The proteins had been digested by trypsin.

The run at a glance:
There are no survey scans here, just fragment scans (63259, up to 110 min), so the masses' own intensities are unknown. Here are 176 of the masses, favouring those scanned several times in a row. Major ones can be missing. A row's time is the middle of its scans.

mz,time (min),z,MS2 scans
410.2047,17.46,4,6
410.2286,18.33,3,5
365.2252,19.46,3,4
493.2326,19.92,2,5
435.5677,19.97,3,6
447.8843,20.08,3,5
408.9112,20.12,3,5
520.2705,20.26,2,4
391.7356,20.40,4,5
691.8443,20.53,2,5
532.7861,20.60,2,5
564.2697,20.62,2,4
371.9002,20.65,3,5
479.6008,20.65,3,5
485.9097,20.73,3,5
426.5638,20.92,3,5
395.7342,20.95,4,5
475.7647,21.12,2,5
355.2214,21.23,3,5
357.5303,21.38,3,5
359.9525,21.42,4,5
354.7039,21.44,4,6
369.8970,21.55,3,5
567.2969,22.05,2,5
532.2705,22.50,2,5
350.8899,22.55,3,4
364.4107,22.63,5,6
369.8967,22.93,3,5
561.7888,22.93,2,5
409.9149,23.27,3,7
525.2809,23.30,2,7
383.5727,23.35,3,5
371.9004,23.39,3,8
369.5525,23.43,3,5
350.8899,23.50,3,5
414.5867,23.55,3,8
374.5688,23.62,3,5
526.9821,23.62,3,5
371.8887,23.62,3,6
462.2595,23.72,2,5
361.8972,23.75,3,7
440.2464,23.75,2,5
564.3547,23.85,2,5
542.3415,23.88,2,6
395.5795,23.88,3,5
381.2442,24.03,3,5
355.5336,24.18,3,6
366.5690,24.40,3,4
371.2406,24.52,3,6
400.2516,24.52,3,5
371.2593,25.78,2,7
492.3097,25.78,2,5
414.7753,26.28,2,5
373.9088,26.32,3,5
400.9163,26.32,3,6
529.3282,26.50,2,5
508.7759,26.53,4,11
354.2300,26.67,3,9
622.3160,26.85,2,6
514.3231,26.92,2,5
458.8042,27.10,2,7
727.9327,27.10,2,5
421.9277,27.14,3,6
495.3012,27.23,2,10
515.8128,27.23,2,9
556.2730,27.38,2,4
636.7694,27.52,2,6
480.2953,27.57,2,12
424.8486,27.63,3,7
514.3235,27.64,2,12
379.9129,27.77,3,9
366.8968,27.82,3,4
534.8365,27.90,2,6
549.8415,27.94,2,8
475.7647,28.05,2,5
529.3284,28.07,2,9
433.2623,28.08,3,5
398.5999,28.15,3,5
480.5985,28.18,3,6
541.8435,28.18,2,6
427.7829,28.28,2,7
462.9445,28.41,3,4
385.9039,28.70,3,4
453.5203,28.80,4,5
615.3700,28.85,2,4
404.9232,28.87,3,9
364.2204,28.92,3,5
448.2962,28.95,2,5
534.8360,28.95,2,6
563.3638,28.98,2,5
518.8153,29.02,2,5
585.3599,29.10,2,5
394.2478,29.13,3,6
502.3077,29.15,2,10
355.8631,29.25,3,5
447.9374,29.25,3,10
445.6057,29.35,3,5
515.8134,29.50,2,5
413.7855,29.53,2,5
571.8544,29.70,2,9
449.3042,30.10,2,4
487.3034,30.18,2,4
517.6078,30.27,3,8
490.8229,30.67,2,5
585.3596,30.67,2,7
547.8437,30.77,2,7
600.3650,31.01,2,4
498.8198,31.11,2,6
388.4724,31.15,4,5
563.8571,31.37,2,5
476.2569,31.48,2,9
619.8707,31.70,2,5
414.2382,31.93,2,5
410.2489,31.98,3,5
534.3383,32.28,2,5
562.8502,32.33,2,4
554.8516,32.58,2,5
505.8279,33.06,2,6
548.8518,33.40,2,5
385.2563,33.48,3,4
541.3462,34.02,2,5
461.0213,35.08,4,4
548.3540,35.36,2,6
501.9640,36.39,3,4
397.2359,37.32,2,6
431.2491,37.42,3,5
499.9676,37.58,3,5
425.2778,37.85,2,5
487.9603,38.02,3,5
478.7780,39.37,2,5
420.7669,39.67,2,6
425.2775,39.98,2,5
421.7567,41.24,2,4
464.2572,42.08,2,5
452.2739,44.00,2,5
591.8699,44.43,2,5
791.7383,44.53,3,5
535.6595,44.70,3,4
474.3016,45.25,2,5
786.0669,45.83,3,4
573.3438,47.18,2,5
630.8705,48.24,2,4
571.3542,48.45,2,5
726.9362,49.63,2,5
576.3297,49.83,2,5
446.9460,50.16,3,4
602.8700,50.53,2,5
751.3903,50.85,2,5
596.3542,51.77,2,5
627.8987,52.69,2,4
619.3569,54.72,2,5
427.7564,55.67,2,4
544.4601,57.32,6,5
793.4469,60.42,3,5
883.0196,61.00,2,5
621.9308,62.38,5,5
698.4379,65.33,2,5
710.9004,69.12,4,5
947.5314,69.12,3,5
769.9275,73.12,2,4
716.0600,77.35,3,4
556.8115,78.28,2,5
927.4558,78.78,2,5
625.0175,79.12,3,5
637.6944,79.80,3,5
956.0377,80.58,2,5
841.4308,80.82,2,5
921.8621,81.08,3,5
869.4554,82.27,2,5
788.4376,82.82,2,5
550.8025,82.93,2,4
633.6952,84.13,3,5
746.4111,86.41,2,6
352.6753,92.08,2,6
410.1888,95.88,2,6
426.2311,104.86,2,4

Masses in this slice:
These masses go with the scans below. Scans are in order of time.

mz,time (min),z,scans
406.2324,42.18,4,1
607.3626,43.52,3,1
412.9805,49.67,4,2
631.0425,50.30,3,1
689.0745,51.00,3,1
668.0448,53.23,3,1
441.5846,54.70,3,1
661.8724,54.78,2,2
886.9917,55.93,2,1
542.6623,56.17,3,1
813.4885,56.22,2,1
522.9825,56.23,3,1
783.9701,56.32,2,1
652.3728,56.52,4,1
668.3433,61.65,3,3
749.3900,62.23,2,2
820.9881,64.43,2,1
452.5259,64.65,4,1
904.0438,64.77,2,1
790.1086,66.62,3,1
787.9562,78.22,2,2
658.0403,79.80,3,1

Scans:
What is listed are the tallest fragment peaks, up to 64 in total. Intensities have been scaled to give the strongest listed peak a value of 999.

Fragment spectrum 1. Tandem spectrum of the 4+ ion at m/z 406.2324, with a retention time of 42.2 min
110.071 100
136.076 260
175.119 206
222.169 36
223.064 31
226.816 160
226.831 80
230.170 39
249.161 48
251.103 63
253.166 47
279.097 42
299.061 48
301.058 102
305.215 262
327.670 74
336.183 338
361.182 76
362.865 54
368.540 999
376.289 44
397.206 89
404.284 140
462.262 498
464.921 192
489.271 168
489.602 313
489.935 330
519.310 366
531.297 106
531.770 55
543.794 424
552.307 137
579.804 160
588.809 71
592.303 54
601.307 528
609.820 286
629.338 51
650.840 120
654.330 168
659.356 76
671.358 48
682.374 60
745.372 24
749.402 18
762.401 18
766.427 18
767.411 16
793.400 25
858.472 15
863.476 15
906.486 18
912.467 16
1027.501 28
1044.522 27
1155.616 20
Hits: {"(tmtpro)-VDYLRPGRGER": 0.99}
Assigned peaks:
ion	m/z
immonium Y	136.076
y_1	175.119
int. DY-CO	251.103
int. DY	279.097
cleaved tag	305.215
y_6-NH3^2+	327.670
y_6^2+	336.183
y_3	361.182
y_9^3+	368.540
a_1	376.289
b_1	404.284
y_8-NH3^2+	462.262
b_2	519.310
y_9-NH3^2+	543.794
y_9^2+	552.307
y_10-NH3^2+	601.307
y_10^2+	609.820
y_6-NH3	654.330
y_6	671.358
b_3	682.374

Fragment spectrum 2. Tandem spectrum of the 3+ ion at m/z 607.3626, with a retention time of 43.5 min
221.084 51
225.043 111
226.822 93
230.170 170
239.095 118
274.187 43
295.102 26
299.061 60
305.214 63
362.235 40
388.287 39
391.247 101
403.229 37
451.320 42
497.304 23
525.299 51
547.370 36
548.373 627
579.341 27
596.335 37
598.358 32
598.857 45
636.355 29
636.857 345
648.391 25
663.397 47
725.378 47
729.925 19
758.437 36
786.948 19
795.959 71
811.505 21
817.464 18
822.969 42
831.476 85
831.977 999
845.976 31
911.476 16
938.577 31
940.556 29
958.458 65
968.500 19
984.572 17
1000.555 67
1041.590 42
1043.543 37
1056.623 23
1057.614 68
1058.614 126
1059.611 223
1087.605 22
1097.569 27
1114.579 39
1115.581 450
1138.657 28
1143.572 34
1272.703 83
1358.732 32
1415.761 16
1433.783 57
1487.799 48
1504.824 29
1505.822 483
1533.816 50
Hits: {"(tmtpro)-GYAQ(deam)K(tmtpro)DPK(tmtpro)": 0.99}
Assigned peaks:
ion	m/z
cleaved tag	305.214
b_1	362.235
y_1	451.320
a_2	497.304
b_2	525.299
y_2	548.373
b_5^2+	579.341
b_3	596.335
b_6^2+	636.857
y_6^2+	648.391
y_3	663.397
b_4	725.378
y_7^2+	729.925
b_6	1272.703

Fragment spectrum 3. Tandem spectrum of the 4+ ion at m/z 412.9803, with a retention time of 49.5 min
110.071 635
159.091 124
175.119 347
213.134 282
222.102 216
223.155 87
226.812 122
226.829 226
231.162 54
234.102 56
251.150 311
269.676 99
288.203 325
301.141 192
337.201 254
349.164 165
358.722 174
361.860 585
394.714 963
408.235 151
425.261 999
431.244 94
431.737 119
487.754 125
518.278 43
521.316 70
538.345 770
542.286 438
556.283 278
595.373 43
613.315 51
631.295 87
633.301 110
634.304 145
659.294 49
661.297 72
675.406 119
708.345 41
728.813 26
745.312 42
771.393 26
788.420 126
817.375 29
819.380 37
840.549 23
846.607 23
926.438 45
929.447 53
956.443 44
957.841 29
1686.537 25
Hits: {"(tmtpro)-RPDDWHLHLR": 0.99}
Assigned peaks:
ion	m/z
immonium H	110.071
immonium W	159.091
y_1	175.119
y_3^2+	213.134
int. HL-CO	223.155
b_1^2+	231.162
int. HL	251.150
y_4^2+	269.676
y_2	288.203
b_3^2+	337.201
b_4^2+	394.714
y_3-NH3	408.235
y_3	425.261
y_6^2+	431.244
b_5^2+	487.754
y_4-NH3	521.316
y_4	538.345
b_6^2+	556.283
y_5	675.406
b_4-NH3	771.393
b_4	788.420

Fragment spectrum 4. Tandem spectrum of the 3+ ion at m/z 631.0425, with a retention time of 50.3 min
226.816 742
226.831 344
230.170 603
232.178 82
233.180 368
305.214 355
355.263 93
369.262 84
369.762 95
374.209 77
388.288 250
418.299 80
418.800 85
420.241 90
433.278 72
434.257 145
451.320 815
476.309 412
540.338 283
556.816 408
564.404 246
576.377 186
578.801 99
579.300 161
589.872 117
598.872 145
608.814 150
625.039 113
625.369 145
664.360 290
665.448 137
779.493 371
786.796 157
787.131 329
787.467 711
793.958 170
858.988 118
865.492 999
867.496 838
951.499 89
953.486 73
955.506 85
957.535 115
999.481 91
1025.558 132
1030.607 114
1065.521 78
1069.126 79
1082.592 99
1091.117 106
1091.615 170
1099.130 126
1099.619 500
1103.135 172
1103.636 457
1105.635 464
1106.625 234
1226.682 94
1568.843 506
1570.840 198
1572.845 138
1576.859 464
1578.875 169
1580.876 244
Hits: {"(tmtpro)-EK(tmtpro)MN(deam)NTLK(tmtpro)": 0.98}
Assigned peaks:
ion	m/z
cleaved tag	305.214
b_1	434.257
y_1	451.320
b_4^2+	556.816
y_2	564.404
precursor-H2O^3+	625.039
precursor-NH3^3+	625.369
b_6^2+	664.360
y_3	665.448
y_4	779.493
y_6	1025.558

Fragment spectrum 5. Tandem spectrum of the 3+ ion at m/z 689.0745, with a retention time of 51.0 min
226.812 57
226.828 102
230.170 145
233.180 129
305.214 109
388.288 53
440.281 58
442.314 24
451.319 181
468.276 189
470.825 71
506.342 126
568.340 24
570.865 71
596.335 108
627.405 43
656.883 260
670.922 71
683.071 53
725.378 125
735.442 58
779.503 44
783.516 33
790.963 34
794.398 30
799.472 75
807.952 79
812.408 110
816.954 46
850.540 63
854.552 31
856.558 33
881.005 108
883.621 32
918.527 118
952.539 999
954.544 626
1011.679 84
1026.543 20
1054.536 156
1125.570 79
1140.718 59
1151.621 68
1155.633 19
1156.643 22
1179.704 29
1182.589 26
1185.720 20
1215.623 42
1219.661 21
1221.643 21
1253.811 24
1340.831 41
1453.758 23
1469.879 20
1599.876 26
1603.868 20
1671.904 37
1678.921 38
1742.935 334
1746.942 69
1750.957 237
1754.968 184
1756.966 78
Hits: {"(tmtpro)-YQESLEAGK(tmtpro)K(tmtpro)": 0.99}
Assigned peaks:
ion	m/z
cleaved tag	305.214
a_1	440.281
y_2^2+	442.314
y_1	451.319
b_1	468.276
y_3^2+	470.825
y_4^2+	506.342
a_2	568.340
y_5^2+	570.865
b_2	596.335
y_6^2+	627.405
y_7^2+	670.922
precursor-H2O^3+	683.071
b_3	725.378
y_8^2+	735.442
y_9-NH3^2+	790.963
b_4-H2O	794.398
y_9^2+	799.472
b_9^2+	807.952
b_4	812.408
y_2	883.621
y_4	1011.679
a_6	1026.543
b_6	1054.536
b_7	1125.570
y_5	1140.718
b_8	1182.589
y_6	1253.811
y_7	1340.831
y_8	1469.879

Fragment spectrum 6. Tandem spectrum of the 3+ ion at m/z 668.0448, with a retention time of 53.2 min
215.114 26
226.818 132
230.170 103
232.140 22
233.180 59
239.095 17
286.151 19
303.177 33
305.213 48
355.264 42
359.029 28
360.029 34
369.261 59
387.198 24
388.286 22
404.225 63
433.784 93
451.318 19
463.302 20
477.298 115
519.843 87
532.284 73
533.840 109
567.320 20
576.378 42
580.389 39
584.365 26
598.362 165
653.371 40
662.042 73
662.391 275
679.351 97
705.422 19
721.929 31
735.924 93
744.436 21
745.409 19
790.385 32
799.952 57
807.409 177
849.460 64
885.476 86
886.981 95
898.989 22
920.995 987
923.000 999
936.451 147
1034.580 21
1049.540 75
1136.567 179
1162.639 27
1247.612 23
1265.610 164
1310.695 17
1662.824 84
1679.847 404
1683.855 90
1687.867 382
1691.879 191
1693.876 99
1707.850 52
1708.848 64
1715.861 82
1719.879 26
Hits: {"(tmtpro)-K(tmtpro)ESIEQFQTAGR": 0.99}
Assigned peaks:
ion	m/z
y_2-NH3	215.114
y_2	232.140
y_3-NH3	286.151
y_3	303.177
cleaved tag	305.213
b_1^2+	369.261
y_4-NH3	387.198
y_4	404.225
b_2^2+	433.784
b_3^2+	477.298
y_5	532.284
b_4^2+	533.840
b_5^2+	598.362
precursor-H2O^3+	662.042
b_6^2+	662.391
y_6	679.351
b_7^2+	735.924
y_7-NH3	790.385
b_8^2+	799.952
y_7	807.409
y_8	936.451
y_9	1049.540
y_10	1136.567
y_11	1265.610

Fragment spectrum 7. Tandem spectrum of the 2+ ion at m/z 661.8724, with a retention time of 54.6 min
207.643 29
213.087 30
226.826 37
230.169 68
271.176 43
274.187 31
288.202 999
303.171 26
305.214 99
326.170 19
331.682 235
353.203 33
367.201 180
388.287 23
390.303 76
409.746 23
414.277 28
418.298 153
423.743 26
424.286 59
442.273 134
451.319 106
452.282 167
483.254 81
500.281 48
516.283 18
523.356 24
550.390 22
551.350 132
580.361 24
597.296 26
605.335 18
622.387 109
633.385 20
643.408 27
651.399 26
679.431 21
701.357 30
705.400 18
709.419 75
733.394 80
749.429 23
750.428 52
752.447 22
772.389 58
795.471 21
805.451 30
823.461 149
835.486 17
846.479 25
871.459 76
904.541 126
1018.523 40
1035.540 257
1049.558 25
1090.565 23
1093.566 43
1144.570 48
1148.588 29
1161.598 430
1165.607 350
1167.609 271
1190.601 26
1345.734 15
Hits: {"(tmtpro)-FVASNPDIR": 0.99}
Assigned peaks:
ion	m/z
int. PD	213.087
y_2-NH3	271.176
y_2	288.202
cleaved tag	305.214
int. PDI	326.170
a_1	424.286
b_1	452.282
y_4-NH3	483.254
y_4	500.281
a_2	523.356
b_2	551.350
y_5-NH3	597.296
b_3	622.387
y_6	701.357
b_4	709.419
y_7	772.389
a_5	795.471
b_5-H2O	805.451
b_5	823.461
y_8	871.459
b_7-NH3	1018.523
b_7	1035.540

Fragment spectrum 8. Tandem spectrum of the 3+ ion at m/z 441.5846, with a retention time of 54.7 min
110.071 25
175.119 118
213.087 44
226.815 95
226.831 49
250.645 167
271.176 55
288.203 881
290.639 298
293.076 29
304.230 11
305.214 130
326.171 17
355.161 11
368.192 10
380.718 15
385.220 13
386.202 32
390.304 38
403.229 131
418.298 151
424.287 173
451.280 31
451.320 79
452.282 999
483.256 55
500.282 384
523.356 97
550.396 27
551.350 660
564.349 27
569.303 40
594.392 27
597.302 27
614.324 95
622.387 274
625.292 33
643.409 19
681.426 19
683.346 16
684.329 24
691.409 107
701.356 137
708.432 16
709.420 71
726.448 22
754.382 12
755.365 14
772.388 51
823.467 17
Same neutral mass as scan 7, in a different charge state and at about the same time. Recurring here: scan 7's b_2, b_3, b_4, b_5, y_2, y_4, y_6 and y_7.
Hits: {"(tmtpro)-FVASNPDIR": 0.99}
Assigned peaks:
ion	m/z
y_1	175.119
int. PD	213.087
y_4^2+	250.645
y_2-NH3	271.176
y_2	288.203
cleaved tag	305.214
int. PDI	326.171
y_3-H2O	385.220
y_3-NH3	386.202
y_3	403.229
a_1	424.287
b_1	452.282
y_4-NH3	483.256
y_4	500.282
a_2	523.356
b_2	551.350
a_3	594.392
y_5-NH3	597.302
y_5	614.324
b_3	622.387
a_4	681.426
y_6-H2O	683.346
y_6-NH3	684.329
b_4-H2O	691.409
y_6	701.356
b_4	709.420
y_7-H2O	754.382
y_7-NH3	755.365
y_7	772.388
b_5	823.467

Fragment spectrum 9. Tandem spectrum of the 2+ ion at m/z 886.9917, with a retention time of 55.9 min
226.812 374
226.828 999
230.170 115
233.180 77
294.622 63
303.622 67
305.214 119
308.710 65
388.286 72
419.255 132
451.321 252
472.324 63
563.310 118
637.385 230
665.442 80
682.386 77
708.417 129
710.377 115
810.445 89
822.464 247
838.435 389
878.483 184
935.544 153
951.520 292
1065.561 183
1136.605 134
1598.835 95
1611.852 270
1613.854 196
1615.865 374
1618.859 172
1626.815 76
Hits: {"(tmtpro)-NGSFQINAGEK(tmtpro)": 0.99}
Assigned peaks:
ion	m/z
cleaved tag	305.214
b_1	419.255
y_1	451.321
b_3	563.310
y_3	637.385
a_4	682.386
y_4	708.417
b_4	710.377
a_5	810.445
y_5	822.464
b_5	838.435
precursor-NH3^2+	878.483
y_6	935.544
b_6	951.520
b_7	1065.561
b_8	1136.605

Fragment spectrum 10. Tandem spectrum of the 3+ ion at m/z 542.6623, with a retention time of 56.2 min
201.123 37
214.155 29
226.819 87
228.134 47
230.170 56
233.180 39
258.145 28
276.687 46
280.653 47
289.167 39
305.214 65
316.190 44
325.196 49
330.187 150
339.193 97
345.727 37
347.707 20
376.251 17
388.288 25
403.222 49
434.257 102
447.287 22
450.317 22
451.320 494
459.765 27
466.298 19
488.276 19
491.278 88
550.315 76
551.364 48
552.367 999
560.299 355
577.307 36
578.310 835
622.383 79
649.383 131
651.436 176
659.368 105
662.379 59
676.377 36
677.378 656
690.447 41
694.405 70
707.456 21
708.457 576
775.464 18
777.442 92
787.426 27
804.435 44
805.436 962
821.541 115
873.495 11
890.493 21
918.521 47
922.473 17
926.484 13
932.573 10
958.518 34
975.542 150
Hits: {"(tmtpro)-EGSVQIGVTK(tmtpro)": 0.99}
Assigned peaks:
ion	m/z
int. VT	201.123
int. VQ	228.134
int. GVT	258.145
y_2^2+	276.687
cleaved tag	305.214
y_4-H2O^2+	345.727
b_1	434.257
y_1	451.320
y_6-H2O^2+	466.298
b_2	491.278
a_3	550.315
y_2	552.367
b_3-H2O	560.299
b_3	578.310
a_4	649.383
y_3	651.436
b_4-H2O	659.368
b_4	677.378
y_4-H2O	690.447
y_4	708.457
a_5	777.442
b_5-H2O	787.426
b_5	805.436
y_5	821.541
b_6	918.521
y_6-NH3	932.573
b_7-NH3	958.518
b_7	975.542

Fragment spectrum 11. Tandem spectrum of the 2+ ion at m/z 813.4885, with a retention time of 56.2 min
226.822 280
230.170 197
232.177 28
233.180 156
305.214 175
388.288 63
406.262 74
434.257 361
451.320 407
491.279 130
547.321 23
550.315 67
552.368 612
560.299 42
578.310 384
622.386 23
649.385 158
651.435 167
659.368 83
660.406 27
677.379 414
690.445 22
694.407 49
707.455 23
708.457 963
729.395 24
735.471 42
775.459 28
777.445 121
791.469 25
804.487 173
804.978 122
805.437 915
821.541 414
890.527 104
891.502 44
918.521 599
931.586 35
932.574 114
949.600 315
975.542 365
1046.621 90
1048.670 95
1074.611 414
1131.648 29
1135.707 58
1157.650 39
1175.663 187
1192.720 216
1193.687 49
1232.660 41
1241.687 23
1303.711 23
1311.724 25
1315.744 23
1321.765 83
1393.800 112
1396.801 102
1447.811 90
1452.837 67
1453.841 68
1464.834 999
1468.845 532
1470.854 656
The same neutral mass as scan 10, at another charge and at about the same time. Shared peaks include that scan's b_5, b_6, b_7, y_1, y_2, y_3, y_4 and y_5.
Hits: {"(tmtpro)-EGSVQIGVTK(tmtpro)": 0.99}
Assigned peaks:
ion	m/z
cleaved tag	305.214
a_1	406.262
b_1	434.257
y_1	451.320
b_2	491.279
a_3	550.315
y_2	552.368
b_3-H2O	560.299
b_3	578.310
a_4	649.385
y_3	651.435
b_4-H2O	659.368
b_4	677.379
y_4-H2O	690.445
y_4	708.457
a_5	777.445
precursor-H2O^2+	804.487
precursor-NH3^2+	804.978
b_5	805.437
y_5	821.541
a_6	890.527
b_6	918.521
y_6-H2O	931.586
y_6-NH3	932.574
y_6	949.600
b_7	975.542
a_8	1046.621
y_7	1048.670
b_8	1074.611
y_8	1135.707
b_9-H2O	1157.650
b_9	1175.663
y_9	1192.720

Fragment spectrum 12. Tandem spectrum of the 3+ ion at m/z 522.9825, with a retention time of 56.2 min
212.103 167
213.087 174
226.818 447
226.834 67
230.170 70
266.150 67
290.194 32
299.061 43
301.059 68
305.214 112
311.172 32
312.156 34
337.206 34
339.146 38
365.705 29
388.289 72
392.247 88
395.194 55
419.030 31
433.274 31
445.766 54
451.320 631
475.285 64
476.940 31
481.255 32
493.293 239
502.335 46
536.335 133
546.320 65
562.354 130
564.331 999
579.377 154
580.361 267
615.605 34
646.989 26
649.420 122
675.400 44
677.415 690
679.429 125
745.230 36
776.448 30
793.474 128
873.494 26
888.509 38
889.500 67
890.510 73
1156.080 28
Hits: {"(tmtpro)-STALPNVQ(deam)K(tmtpro)": 0.90}
Assigned peaks:
ion	m/z
int. PN	212.103
cleaved tag	305.214
int. PNV	311.172
b_1	392.247
y_5^2+	445.766
y_1	451.320
b_2-H2O	475.285
b_2	493.293
a_3	536.335
b_3-H2O	546.320
y_2-H2O	562.354
b_3	564.331
y_2	580.361
a_4	649.420
b_4	677.415
y_3	679.429
y_4-NH3	776.448
y_4	793.474
y_5-NH3	873.494
b_6	888.509

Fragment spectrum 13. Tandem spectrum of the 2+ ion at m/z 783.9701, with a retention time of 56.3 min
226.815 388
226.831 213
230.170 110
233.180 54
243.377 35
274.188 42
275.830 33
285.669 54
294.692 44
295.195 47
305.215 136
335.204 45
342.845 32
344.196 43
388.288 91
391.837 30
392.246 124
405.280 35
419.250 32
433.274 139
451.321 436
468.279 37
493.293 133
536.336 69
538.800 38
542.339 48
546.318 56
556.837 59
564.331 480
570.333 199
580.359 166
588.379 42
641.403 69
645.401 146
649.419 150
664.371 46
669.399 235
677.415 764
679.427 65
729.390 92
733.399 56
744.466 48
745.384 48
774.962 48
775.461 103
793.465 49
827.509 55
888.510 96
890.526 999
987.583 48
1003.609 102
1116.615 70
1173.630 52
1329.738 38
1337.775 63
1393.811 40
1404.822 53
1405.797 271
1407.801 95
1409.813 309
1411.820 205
The same neutral mass as scan 12, at another charge and at about the same time. The peaks in common include scan 12's b_2, b_3, b_4, b_6, y_1, y_2, y_3 and y_4.
Hits: {"(tmtpro)-STALPNVQ(deam)K(tmtpro)": 0.99}
Assigned peaks:
ion	m/z
cleaved tag	305.215
b_1	392.246
y_1	451.321
b_2	493.293
a_3	536.336
b_3-H2O	546.318
b_3	564.331
y_2	580.359
a_4	649.419
b_4	677.415
y_3	679.427
precursor-H2O^2+	774.962
precursor-NH3^2+	775.461
y_4	793.465
b_6	888.510
y_5	890.526
b_7	987.583
y_6	1003.609
b_8	1116.615

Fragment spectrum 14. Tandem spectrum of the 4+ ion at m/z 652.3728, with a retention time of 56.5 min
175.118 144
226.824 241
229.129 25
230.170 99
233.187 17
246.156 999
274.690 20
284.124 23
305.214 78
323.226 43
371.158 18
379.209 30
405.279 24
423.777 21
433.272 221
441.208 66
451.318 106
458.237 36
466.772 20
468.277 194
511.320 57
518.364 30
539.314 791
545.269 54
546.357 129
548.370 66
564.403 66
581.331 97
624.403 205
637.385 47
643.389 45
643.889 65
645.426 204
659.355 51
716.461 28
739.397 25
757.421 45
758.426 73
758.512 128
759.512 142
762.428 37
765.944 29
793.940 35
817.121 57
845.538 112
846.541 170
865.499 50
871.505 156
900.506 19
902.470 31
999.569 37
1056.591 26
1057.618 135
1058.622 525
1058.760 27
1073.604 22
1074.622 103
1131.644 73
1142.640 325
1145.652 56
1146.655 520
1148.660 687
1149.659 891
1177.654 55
Hits: none found
Several fragments fit a peptide of similar m/z: (tmtpro)-QLVLSPDAR, charge 2, m/z 651.89; its peaks: y_1 175.118, y_2 246.156, y_4 458.237, y_5 545.269, b_2 546.357, b_3 645.426, y_7 757.421, b_4 758.512, b_5 845.538, b_7 1057.618

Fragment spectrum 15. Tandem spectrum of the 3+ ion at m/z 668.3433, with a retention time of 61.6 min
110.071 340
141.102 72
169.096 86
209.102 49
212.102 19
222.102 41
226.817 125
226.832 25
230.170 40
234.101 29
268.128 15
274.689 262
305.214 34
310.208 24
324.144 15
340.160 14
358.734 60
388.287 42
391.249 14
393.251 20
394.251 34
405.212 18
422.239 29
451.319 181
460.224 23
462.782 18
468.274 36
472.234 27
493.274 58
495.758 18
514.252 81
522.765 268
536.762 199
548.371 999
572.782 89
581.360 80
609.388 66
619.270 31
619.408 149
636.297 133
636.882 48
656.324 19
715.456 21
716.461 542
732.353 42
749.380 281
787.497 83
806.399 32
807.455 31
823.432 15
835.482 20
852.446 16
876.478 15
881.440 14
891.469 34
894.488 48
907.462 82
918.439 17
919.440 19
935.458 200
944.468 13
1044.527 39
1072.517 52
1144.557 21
Hits: none found

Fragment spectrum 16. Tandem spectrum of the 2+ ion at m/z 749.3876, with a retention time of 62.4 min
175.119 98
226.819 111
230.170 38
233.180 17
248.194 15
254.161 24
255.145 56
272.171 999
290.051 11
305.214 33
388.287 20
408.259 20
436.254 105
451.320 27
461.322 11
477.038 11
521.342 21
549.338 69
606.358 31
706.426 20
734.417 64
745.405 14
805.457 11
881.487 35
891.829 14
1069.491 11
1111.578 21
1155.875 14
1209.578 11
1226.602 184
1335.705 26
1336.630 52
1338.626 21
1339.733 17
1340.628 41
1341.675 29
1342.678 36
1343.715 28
Hits: {"(tmtpro)-MIGQFTEDPR": 0.99}
Assigned peaks:
ion	m/z
y_1	175.119
y_2-H2O	254.161
y_2-NH3	255.145
y_2	272.171
cleaved tag	305.214
a_1	408.259
b_1	436.254
a_2	521.342
b_2	549.338
b_3	606.358
a_4	706.426
b_4	734.417
b_5	881.487
b_7	1111.578
b_8-NH3	1209.578
b_8	1226.602

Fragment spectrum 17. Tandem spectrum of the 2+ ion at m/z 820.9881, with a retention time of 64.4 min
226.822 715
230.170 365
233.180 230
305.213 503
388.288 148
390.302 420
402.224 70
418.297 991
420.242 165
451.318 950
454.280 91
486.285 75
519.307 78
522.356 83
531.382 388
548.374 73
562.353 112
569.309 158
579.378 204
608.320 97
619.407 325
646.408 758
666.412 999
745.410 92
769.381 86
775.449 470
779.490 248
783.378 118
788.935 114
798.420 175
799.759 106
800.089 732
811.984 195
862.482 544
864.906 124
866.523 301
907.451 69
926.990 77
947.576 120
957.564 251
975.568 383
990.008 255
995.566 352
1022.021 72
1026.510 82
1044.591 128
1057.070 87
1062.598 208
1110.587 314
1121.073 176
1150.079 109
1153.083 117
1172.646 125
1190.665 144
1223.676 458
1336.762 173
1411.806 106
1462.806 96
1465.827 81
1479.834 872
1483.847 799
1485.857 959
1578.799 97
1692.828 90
Hits: {"(tmtpro)-IIDESISQK(tmtpro)": 0.99}
Assigned peaks:
ion	m/z
cleaved tag	305.213
a_1	390.302
b_1	418.297
y_1	451.318
b_2	531.382
y_2-NH3	562.353
y_2	579.378
b_3	646.408
y_3	666.412
b_4	775.449
y_4	779.490
precursor-H2O^2+	811.984
b_5	862.482
y_5	866.523
a_6	947.576
b_6-H2O	957.564
b_6	975.568
y_6	995.566
b_7-H2O	1044.591
b_7	1062.598
y_7	1110.587
b_8-H2O	1172.646
b_8	1190.665
y_8	1223.676

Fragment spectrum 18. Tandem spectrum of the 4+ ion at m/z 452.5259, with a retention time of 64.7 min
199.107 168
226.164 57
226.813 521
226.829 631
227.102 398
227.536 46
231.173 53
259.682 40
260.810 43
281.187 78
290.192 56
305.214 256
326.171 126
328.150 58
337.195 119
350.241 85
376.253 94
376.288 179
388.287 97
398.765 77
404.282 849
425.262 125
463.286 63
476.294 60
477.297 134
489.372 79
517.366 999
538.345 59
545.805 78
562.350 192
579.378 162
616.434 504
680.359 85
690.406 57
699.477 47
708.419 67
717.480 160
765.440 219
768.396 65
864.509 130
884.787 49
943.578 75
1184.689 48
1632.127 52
Hits: {"(tmtpro)-VIVTPEVGEQK(tmtpro)": 0.99}
Assigned peaks:
ion	m/z
int. TP	199.107
y_1^2+	226.164
int. PE	227.102
y_2^2+	290.192
cleaved tag	305.214
int. PEV	326.171
int. TPE	328.150
a_1	376.288
b_1	404.282
a_2	489.372
b_2	517.366
y_7^2+	545.805
y_2-NH3	562.350
y_2	579.378
b_3	616.434
y_3-H2O	690.406
b_4-H2O	699.477
y_3	708.419
b_4	717.480
y_4	765.440
y_5	864.509
b_6	943.578

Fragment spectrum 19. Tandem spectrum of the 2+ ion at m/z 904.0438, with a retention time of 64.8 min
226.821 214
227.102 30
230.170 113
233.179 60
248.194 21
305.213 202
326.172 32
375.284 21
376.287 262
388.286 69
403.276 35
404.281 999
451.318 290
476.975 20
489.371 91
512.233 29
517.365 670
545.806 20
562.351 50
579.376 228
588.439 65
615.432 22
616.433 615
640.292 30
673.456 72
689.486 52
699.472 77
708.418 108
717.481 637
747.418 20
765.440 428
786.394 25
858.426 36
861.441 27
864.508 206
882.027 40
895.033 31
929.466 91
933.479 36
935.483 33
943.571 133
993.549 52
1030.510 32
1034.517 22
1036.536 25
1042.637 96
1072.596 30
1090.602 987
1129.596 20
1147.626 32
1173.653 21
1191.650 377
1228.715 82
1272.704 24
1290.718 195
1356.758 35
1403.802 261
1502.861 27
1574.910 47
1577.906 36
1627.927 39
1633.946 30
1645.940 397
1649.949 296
Same neutral mass as scan 18, at another charge and at about the same time. The peaks in common include that scan's b_3, b_4, b_6, y_2, y_3, y_4, y_5 and y_7^2+.
Hits: {"(tmtpro)-VIVTPEVGEQK(tmtpro)": 0.99}
Assigned peaks:
ion	m/z
int. PE	227.102
cleaved tag	305.213
int. PEV	326.172
a_1	376.287
b_1	404.281
y_1	451.318
a_2	489.371
int. PEVGE	512.233
b_2	517.365
y_7^2+	545.806
y_2-NH3	562.351
y_2	579.376
a_3	588.439
b_3	616.433
int. PEVGEQ	640.292
a_4	689.486
b_4-H2O	699.472
y_3	708.418
b_4	717.481
y_4	765.440
y_5	864.508
precursor-H2O^2+	895.033
b_6	943.571
y_6	993.549
b_7	1042.637
y_7-H2O	1072.596
y_7	1090.602
y_8	1191.650
b_9	1228.715
y_9-H2O	1272.704
y_9	1290.718
b_10	1356.758
y_10	1403.802

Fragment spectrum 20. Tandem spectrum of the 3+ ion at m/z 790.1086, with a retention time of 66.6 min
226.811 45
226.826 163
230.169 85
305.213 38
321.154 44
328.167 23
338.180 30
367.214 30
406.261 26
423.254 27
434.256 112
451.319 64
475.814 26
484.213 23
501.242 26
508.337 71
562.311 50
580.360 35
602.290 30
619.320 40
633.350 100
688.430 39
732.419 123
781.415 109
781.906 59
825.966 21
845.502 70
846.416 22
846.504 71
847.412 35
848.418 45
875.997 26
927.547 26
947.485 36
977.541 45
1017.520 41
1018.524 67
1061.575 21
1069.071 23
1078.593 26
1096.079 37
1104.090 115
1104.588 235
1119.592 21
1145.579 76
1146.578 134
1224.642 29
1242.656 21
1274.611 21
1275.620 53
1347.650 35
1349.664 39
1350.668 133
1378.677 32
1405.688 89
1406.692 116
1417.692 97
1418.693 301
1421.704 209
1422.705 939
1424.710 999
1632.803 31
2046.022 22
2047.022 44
Hits: {"(tmtpro)-K(tmtpro)VNAGNSEELVLMAER": 0.90}
Assigned peaks:
ion	m/z
cleaved tag	305.213
b_3^2+	475.814
y_5-NH3	602.290
y_5	619.320
b_10^2+	825.966
y_12	1347.650
y_13	1418.693
Probably co-isolated: (tmtpro)-EQAVLMTYYR, charge 2, m/z 789.42; its peaks: y_2 338.180, y_3 501.242, b_2 562.311, b_3 633.350, b_4 732.419, b_5 845.502, y_6 846.416

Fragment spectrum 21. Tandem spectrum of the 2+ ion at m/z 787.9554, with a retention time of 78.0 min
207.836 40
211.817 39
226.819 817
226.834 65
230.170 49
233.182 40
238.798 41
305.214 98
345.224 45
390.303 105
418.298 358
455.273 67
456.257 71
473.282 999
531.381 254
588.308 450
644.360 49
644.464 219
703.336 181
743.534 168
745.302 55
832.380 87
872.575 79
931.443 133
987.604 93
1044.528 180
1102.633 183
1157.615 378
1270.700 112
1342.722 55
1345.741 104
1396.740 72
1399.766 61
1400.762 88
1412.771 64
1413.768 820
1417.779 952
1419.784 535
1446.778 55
Hits: {"(tmtpro)-LLLVEDDQGLR": 0.99}
Assigned peaks:
ion	m/z
cleaved tag	305.214
y_3	345.224
a_1	390.303
b_1	418.298
y_4-H2O	455.273
y_4-NH3	456.257
y_4	473.282
b_2	531.381
y_5	588.308
b_3	644.464
y_6	703.336
b_4	743.534
y_7	832.380
b_5	872.575
y_8	931.443
b_6	987.604
y_9	1044.528
b_7	1102.633
y_10	1157.615

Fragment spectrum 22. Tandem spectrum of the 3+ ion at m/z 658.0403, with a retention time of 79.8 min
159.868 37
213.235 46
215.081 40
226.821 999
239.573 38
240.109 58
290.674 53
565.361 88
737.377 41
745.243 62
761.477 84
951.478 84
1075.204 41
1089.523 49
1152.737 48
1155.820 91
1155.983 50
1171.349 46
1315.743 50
Hits: {"(tmtpro)-M(ox)GVEVDFLPVNK(tmtpro)": 0.90}
Assigned peaks:
ion	m/z
y_2	565.361
b_4	737.377
y_4	761.477
b_6	951.478

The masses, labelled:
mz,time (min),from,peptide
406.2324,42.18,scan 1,(tmtpro)-VDYLRPGRGER
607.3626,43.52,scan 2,(tmtpro)-GYAQ(deam)K(tmtpro)DPK(tmtpro)
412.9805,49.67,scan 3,(tmtpro)-RPDDWHLHLR
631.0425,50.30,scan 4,(tmtpro)-EK(tmtpro)MN(deam)NTLK(tmtpro)
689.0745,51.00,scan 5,(tmtpro)-YQESLEAGK(tmtpro)K(tmtpro)
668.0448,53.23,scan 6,(tmtpro)-K(tmtpro)ESIEQFQTAGR
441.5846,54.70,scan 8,(tmtpro)-FVASNPDIR
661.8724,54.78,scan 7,(tmtpro)-FVASNPDIR
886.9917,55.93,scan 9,(tmtpro)-NGSFQINAGEK(tmtpro)
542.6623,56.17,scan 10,(tmtpro)-EGSVQIGVTK(tmtpro)
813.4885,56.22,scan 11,(tmtpro)-EGSVQIGVTK(tmtpro)
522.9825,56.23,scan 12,(tmtpro)-STALPNVQ(deam)K(tmtpro)
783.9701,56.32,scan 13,(tmtpro)-STALPNVQ(deam)K(tmtpro)
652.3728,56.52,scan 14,unassigned
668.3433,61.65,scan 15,unassigned
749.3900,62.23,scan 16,(tmtpro)-MIGQFTEDPR
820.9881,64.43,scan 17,(tmtpro)-IIDESISQK(tmtpro)
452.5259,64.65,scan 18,(tmtpro)-VIVTPEVGEQK(tmtpro)
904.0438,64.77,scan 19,(tmtpro)-VIVTPEVGEQK(tmtpro)
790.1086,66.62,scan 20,(tmtpro)-K(tmtpro)VNAGNSEELVLMAER
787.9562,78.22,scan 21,(tmtpro)-LLLVEDDQGLR
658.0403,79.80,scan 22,(tmtpro)-M(ox)GVEVDFLPVNK(tmtpro)